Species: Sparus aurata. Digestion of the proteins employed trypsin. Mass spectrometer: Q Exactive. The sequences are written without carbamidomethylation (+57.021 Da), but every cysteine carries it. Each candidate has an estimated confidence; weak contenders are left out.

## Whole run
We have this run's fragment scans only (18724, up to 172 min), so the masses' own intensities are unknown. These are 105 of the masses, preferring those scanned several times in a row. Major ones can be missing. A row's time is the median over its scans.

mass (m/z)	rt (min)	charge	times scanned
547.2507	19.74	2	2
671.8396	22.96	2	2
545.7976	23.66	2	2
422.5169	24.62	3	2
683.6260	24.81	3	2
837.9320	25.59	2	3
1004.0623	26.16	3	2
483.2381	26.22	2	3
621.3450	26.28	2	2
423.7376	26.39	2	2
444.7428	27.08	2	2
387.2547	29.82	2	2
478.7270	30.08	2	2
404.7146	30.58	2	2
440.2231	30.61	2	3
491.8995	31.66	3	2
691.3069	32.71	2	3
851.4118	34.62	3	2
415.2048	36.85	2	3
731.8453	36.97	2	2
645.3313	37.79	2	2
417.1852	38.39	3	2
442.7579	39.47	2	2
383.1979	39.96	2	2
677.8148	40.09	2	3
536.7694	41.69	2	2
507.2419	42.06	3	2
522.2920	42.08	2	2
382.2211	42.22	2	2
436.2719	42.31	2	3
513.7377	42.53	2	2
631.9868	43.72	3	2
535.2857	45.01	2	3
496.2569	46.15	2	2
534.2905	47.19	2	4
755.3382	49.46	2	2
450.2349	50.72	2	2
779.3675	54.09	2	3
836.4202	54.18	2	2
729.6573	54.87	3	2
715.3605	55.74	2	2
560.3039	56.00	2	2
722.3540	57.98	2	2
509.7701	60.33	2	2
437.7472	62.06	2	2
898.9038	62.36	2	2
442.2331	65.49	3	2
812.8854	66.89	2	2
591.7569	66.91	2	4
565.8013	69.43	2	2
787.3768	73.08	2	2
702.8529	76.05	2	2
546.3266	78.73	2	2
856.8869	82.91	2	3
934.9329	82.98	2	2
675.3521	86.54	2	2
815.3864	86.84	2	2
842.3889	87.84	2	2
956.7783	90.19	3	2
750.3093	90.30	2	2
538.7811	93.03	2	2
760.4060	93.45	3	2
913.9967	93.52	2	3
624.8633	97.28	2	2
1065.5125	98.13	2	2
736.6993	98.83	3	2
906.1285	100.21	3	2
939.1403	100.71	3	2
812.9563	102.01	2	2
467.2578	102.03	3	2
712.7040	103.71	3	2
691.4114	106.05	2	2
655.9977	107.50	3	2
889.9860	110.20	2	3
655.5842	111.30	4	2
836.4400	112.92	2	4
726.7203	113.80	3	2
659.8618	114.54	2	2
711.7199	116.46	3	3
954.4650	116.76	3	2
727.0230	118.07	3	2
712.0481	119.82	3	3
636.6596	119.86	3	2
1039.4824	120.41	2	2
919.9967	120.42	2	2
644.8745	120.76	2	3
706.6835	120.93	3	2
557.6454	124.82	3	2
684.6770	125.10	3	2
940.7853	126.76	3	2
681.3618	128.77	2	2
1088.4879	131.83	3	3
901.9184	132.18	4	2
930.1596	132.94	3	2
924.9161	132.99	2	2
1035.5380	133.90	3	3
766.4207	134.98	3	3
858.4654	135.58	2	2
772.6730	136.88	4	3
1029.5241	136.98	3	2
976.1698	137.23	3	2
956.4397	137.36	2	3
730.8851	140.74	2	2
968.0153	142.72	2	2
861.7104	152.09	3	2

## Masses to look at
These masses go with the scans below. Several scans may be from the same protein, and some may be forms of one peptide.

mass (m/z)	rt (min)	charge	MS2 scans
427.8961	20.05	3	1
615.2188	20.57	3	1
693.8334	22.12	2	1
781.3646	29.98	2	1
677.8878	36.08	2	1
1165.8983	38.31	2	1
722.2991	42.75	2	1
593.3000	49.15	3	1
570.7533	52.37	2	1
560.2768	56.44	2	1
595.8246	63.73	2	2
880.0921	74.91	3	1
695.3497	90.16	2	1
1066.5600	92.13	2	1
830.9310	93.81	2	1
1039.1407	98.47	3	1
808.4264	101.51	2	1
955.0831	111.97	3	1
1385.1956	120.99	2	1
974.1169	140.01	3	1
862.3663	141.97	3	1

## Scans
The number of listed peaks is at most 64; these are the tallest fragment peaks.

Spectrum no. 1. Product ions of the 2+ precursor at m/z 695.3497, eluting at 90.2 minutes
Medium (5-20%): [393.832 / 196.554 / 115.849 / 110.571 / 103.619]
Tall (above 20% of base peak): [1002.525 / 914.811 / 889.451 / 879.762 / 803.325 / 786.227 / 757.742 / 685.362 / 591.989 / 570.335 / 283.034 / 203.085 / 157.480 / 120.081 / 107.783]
Fragment annotation: 570.335: y5, 685.362: y6 +N(+0.98), 889.451: y8 +GF, 203.085: b2 +MA, 120.081: F immonium
Candidate: MAANLGFN(+0.98)GPLQR
Est. probability: 0.90

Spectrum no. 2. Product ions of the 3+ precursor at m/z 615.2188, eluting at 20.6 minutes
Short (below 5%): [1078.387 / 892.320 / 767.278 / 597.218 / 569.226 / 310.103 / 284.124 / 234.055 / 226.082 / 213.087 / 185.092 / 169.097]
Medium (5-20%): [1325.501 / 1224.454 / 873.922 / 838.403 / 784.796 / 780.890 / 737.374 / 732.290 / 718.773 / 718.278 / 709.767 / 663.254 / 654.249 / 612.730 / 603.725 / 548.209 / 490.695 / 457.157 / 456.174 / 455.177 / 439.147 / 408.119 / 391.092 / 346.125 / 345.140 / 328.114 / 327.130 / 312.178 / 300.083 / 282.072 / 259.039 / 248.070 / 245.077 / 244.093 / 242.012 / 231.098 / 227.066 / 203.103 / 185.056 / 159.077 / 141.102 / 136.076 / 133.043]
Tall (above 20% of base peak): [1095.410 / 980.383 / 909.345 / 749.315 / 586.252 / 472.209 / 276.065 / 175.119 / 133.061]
Fragment annotation: none
Candidate: unassigned

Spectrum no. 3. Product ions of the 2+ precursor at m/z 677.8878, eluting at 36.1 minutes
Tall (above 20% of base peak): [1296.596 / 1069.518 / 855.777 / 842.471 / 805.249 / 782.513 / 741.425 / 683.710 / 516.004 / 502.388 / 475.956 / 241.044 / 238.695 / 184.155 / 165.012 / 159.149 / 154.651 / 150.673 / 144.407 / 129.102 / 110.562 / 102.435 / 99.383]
Fragment annotation: 741.425: y7, 842.471: y8 +T, 129.102: y1-H2O
Candidate: KADVVTPNGLNVK
Est. probability: 0.60
Alternative assignments: something else (0.40)

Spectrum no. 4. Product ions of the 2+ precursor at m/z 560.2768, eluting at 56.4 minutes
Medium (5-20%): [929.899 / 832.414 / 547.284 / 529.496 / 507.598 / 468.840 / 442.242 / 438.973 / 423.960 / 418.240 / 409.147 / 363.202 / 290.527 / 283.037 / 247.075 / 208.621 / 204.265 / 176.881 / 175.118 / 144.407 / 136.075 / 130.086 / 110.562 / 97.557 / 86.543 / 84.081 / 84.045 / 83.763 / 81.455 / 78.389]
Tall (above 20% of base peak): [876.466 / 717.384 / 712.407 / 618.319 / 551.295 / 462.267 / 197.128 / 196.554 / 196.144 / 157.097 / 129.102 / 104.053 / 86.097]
Fragment annotation: 175.118: y1 +R, 418.240: y4 +SGV, 547.284: y5 +E, 618.319: y6 +A, 717.384: y7 +V, 832.414: y8 +D, 157.097: b2 +GV, 129.102: a2, 84.045: E-H2O immonium, 104.053: M immonium
Candidate: GVMDVAESGVR
Est. probability: 0.99

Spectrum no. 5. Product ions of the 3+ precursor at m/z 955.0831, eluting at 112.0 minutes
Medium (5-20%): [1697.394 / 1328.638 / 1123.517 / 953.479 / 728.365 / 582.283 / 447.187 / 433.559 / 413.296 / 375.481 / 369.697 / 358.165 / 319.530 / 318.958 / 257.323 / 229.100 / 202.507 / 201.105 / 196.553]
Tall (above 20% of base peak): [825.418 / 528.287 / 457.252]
Fragment annotation: 457.252: y4, 528.287: y5 +A, 728.365: y7 +AE, 825.418: y8 +P, 953.479: y9 +Q, 1328.638: y12 +PMF, 201.105: int. PM-CO, 229.100: int. PM, 447.187: int. PSFD
Candidate: GAQSEMSDPDAPSFDPMFQPAEAPGQR
Est. probability: 0.60
Alternative assignments: something else (0.40)

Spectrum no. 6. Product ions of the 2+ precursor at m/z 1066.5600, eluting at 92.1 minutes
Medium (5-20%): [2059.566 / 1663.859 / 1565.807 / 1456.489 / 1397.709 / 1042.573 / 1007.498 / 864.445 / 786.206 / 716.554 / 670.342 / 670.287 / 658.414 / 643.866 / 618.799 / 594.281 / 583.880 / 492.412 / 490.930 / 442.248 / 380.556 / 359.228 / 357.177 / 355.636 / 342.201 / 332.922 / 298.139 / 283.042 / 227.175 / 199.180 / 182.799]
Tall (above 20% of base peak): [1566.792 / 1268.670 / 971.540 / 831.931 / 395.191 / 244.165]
Fragment annotation: 244.165: y2 +PK, 658.414: y6, 971.540: y9 +PTD, 1042.573: y10 +A, 1268.670: y12 +PE, 1397.709: y13 +E, 1565.807: y15 +PA, 831.931: y16++ +P, 227.175: b2 +LL, 342.201: b3 +D, 864.445: b8, 199.180: a2, 298.139: int. PAE, 357.177: int. LDQ, 395.191: int. PPAE
Candidate: LLDQPPAEPEAPTDVTTLPK
Est. probability: 0.99

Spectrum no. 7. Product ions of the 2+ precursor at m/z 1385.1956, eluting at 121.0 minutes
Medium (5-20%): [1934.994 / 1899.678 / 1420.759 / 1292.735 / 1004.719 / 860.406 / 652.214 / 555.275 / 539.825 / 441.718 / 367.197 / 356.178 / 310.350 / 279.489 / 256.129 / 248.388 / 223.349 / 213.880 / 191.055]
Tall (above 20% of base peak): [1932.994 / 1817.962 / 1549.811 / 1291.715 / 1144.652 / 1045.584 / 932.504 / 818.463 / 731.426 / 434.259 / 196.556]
Fragment annotation: 434.259: y4, 731.426: y7 +PTV, 818.463: y8 +S, 932.504: y9 +N, 1045.584: y10 +L, 1144.652: y11 +V, 1291.715: y12 +F, 1420.759: y13 +E, 1817.962: y17, 1932.994: y18 +D, 555.275: b6-H2O
Candidate: GLETTATYDPATQEFVLNSPTVSSIK
Est. probability: 0.90

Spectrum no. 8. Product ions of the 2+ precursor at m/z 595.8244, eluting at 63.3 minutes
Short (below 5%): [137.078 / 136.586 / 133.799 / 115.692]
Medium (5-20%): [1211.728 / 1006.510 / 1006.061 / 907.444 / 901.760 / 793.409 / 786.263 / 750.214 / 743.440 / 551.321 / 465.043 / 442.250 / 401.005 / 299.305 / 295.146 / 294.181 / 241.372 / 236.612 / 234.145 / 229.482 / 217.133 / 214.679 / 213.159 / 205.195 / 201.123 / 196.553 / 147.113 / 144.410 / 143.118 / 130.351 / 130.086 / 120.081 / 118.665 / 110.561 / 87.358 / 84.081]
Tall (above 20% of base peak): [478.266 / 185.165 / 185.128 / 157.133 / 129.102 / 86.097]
Fragment annotation: 147.113: y1 +K, 234.145: y2 +S, 478.266: y4 +PF, 793.409: y7 +SEV, 907.444: y8 +N, 1006.510: y9 +V, 185.128: b2 +IA, 129.102: y1-H2O, 130.086: y1-NH3, 157.133: a2, 84.081: K-NH3 immonium, 86.097: L/I immonium, 120.081: F immonium
Candidate: IAVNSEVPFSK
Est. probability: 0.99

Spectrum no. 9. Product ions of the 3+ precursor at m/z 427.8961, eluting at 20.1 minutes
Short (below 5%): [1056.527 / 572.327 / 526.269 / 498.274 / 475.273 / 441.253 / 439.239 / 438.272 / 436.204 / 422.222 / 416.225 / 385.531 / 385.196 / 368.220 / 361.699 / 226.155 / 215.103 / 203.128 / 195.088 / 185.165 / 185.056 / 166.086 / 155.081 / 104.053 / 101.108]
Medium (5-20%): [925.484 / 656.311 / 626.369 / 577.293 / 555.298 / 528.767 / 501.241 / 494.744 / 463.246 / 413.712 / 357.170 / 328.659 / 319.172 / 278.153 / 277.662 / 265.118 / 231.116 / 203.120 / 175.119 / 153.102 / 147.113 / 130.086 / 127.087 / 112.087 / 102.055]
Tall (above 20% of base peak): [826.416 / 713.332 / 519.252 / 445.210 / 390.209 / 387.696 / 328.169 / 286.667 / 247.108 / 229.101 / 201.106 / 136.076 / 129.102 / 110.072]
Fragment annotation: 175.119: y1 +R, 319.172: y3 +SG, 390.209: y4 +A, 519.252: y5 +E, 656.311: y6 +H, 328.659: y6++, 713.332: y7 +G, 357.170: y7++, 826.416: y8 +L, 413.712: y8++, 925.484: y9 +V, 463.246: y9++, 1056.527: y10 +M, 528.767: y10++, 577.293: y11++ +P, 385.196: y11+++, 226.155: b2 +KP, 626.369: b6, 501.241: y5-H2O, 439.239: b4-NH3, 101.108: a1, 422.222: prec-NH3+++, 195.088: int. GH, 201.106: int. PM-CO, 203.120: int. MV-CO, 229.101: int. PM, 231.116: int. MV, 328.169: int. PMV, 441.253: int. PMVL, 498.274: int. PMVLG, 102.055: E immonium, 104.053: M immonium, 110.072: H immonium, 112.087: R-NH3 immonium, 385.531: y11+++ isotope
Candidate: KPMVLGHEASGR
Est. probability: 0.99

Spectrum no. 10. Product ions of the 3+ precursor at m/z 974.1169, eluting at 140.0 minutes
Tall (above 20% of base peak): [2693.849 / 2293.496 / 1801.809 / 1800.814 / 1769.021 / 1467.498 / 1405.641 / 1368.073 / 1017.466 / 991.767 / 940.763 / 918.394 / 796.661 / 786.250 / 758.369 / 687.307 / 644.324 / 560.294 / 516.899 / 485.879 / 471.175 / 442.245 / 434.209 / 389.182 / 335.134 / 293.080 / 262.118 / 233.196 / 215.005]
Fragment annotation: 644.324: y6, 758.369: y7 +N, 918.394: y8 +C, 1017.466: y9 +V, 1405.641: y12 +PYQ, 262.118: b2 +NF, 389.182: int. PYQ
Candidate: NFPAFFSPQSGFTSPYQVCNPEEAAK
Est. probability: 0.60
Alternative assignments: something else (0.40)

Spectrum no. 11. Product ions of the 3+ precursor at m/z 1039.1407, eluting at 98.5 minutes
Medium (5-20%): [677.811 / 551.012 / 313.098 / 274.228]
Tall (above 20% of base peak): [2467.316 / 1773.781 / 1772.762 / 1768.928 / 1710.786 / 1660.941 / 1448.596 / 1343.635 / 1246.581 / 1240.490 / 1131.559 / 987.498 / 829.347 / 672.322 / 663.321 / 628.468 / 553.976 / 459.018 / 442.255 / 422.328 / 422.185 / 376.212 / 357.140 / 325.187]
Fragment annotation: none
Candidate: not identified

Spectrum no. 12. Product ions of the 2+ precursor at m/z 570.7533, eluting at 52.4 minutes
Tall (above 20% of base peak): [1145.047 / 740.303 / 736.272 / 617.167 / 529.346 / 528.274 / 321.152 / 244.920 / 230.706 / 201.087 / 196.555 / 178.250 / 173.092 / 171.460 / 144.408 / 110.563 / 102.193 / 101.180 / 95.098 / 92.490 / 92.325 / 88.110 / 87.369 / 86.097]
Fragment annotation: 740.303: y5, 201.087: b2 +AE, 173.092: a2, 86.097: L/I immonium
Candidate: AESLEEFCR
Est. probability: 0.90

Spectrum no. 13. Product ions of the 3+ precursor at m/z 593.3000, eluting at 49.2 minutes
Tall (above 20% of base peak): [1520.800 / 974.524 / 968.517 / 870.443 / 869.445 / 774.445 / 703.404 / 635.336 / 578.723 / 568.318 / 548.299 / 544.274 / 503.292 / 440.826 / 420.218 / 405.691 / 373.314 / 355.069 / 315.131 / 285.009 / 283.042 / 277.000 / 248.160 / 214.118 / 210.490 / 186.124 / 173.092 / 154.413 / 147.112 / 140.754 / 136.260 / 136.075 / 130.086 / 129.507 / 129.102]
Fragment annotation: 147.112: y1 +K, 544.274: y4 +SFY, 405.691: y6++ +HE, 568.318: b5, 869.445: b8 +ATE, 968.517: b9 +V, 129.102: y1-H2O, 130.086: y1-NH3, 136.075: Y immonium, 870.443: b8 isotope
Candidate: RSPLNATEVHESFYK
Est. probability: 0.90

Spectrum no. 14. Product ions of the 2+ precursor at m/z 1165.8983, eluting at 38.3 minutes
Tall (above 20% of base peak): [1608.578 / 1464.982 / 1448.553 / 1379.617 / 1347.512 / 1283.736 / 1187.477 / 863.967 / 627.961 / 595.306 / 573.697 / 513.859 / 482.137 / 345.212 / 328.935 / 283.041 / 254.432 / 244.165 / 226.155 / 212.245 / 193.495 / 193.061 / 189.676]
Fragment annotation: 244.165: y2 +PK, 345.212: y3 +T, 595.306: y5 +YS, 1187.477: y11, 1347.512: y12 +C, 1448.553: y13 +T, 1608.578: y14 +C, 226.155: y2-H2O
Candidate: NSDCMDCTCGGCCSAYSTPK
Est. probability: 0.90

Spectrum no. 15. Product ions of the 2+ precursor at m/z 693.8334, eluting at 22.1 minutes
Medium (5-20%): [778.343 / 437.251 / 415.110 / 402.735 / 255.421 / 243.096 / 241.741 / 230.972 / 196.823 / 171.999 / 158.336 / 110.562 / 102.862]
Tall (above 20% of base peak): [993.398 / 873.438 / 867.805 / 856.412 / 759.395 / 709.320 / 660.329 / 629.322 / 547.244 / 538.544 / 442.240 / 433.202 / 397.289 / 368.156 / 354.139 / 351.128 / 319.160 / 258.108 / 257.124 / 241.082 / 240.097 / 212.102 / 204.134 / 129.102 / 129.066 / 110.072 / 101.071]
Fragment annotation: 204.134: y2 +GK, 319.160: y3 +N(+0.98), 433.202: y4 +N, 547.244: y5 +N, 660.329: y6 +L, 759.395: y7 +V, 873.438: y8 +N, 258.108: b2 +EQ, 129.102: y1-H2O, 856.412: y8-NH3, 240.097: b2-H2O, 241.082: b2-NH3, 368.156: b3-H2O, 709.320: b6-H2O, 257.124: int. QQ, 101.071: Q immonium
Candidate: EQQQNVLNNN(+0.98)GK
Est. probability: 0.98

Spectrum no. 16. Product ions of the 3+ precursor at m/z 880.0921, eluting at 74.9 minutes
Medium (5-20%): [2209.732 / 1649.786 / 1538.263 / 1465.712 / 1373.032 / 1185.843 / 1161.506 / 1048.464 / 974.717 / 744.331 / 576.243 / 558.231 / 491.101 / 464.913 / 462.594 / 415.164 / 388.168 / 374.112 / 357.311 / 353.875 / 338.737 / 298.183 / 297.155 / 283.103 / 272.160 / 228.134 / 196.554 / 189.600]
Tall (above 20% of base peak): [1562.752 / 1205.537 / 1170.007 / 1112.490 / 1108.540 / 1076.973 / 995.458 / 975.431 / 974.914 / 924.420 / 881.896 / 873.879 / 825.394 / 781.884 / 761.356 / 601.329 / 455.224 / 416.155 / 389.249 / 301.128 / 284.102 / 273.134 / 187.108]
Fragment annotation: 389.249: y4, 601.329: y6 +PD, 761.356: y7 +C, 924.420: y8 +Y, 995.458: y9 +A, 1108.540: y10 +L, 1465.712: y15, 1562.752: y16 +P, 781.884: y16++, 1649.786: y17 +S, 825.394: y17++, 187.108: b2 +SV, 744.331: b8-H2O, 272.160: int. SLA, 455.224: int. PDGGK
Candidate: SVSGCSLAVQSPGGSGVLAYCPDGGKK
Est. probability: 0.90

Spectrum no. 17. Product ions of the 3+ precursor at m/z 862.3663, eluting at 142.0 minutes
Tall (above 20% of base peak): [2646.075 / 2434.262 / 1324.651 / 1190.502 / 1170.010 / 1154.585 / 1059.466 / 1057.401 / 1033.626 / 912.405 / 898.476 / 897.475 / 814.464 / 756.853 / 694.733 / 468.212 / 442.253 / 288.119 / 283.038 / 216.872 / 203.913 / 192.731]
Fragment annotation: 912.405: y7, 1059.466: y8 +F, 1190.502: y9 +M, 288.119: b3 +SAE
Candidate: SAEESCNQLTQFMFSFCQQSR
Est. probability: 0.60
Alternative assignments: something else (0.40)

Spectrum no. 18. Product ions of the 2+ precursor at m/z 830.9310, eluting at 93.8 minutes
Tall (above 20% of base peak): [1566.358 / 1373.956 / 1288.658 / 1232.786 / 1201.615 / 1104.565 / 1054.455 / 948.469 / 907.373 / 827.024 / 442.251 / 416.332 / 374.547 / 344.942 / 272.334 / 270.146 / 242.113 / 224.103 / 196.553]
Fragment annotation: 948.469: y8, 1104.565: y10 +GV, 1201.615: y11 +P, 1288.658: y12 +S, 242.113: b3-H2O
Candidate: ATSISPGVVETEFAPR
Est. probability: 0.90

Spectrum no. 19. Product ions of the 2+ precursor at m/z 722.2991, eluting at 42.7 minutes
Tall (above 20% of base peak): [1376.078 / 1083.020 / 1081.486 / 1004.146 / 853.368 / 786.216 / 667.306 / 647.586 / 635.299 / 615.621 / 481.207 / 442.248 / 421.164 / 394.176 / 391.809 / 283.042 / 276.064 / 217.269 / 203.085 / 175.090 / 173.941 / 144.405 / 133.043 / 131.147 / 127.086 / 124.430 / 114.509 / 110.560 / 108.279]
Fragment annotation: 394.176: y3 +CSK, 481.207: y4 +S, 667.306: y6 +SV, 853.368: y8 +GE, 1081.486: y10 +DL, 203.085: b2 +AM, 175.090: a2, 133.043: C(cam) immonium
Candidate: AMCDLGESVSCSK
Est. probability: 0.99

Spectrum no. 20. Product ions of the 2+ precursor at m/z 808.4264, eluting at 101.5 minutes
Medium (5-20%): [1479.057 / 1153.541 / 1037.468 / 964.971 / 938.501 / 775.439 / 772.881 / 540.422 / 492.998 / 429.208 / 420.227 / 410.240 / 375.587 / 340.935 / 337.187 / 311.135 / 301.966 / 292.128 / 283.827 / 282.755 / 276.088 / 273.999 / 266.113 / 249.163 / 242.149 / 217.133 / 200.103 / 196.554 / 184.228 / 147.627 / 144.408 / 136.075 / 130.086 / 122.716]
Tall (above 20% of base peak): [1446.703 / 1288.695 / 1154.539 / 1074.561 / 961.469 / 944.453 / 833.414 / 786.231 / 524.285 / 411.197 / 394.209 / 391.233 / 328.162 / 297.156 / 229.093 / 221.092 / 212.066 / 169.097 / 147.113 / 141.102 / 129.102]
Fragment annotation: 147.113: y1 +K, 833.414: y7, 961.469: y8 +Q, 1074.561: y9 +L, 1288.695: y11 +TL, 229.093: b2 +NN, 328.162: b3 +V, 429.208: b4 +T, 129.102: y1-H2O, 130.086: y1-NH3, 944.453: y8-NH3, 212.066: b2-NH3, 311.135: b3-NH3, 411.197: b4-H2O, 524.285: b5-H2O
Candidate: NNVTLLQGCIDQLK
Est. probability: 0.99

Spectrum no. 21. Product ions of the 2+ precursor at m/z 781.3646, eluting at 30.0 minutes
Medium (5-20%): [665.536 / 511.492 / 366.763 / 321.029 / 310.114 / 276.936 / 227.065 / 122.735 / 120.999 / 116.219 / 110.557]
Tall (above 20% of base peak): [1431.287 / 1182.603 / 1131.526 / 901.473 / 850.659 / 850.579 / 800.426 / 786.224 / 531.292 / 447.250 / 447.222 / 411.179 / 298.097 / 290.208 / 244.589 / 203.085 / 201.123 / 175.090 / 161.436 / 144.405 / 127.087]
Fragment annotation: 531.292: y5, 800.426: y8 +PTA, 901.473: y9 +T, 1131.526: y11 +DD, 203.085: b2 +AM, 175.090: a2
Candidate: AMVEDDTPTAAANQK
Est. probability: 0.90

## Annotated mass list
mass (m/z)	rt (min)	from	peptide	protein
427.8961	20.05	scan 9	KPMVLGHEASGR	SORD
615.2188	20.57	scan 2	unassigned	-
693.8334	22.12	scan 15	EQQQNVLNNN(+0.98)GK	larp1b
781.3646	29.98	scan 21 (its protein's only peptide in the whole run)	AMVEDDTPTAAANQK	DDX27 (rests on one peptide)
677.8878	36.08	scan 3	KADVVTPNGLNVK (uncertain)	GYS2, if the peptide is right
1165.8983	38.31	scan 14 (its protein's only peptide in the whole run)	NSDCMDCTCGGCCSAYSTPK	Beta-microseminoprotein (A0A671UN33) (rests on one peptide)
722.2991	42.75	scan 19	AMCDLGESVSCSK	vkorc1
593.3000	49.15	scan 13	RSPLNATEVHESFYK	ACOX1
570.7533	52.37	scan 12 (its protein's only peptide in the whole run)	AESLEEFCR	ABHD10 (rests on one peptide)
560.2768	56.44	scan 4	GVMDVAESGVR	plin3
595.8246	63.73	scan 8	IAVNSEVPFSK	RPL22
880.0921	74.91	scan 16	SVSGCSLAVQSPGGSGVLAYCPDGGKK	aldh16a1
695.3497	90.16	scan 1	MAANLGFN(+0.98)GPLQR	SUCLG2
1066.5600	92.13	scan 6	LLDQPPAEPEAPTDVTTLPK	TMPO
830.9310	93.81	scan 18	ATSISPGVVETEFAPR	Dehydrogenase/reductase SDR family member 11 (A0A671TDC0)
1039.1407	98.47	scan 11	unassigned	-
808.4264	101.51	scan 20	NNVTLLQGCIDQLK	SNX5
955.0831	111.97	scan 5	GAQSEMSDPDAPSFDPMFQPAEAPGQR (uncertain)	ociad1, if the peptide is right
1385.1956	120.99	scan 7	GLETTATYDPATQEFVLNSPTVSSIK	ACOX1
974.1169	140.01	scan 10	NFPAFFSPQSGFTSPYQVCNPEEAAK (uncertain)	Zgc:136858 (A0A671VCB2), if the peptide is right
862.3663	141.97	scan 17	SAEESCNQLTQFMFSFCQQSR (uncertain)	GYS2, if the peptide is right

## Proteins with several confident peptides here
- Scans 7 and 13: 2 peptides of Acyl-coenzyme A oxidase (ACOX1, A0A671YI28). These scans cover residues 149-174 and 638-652 of its 661 residues.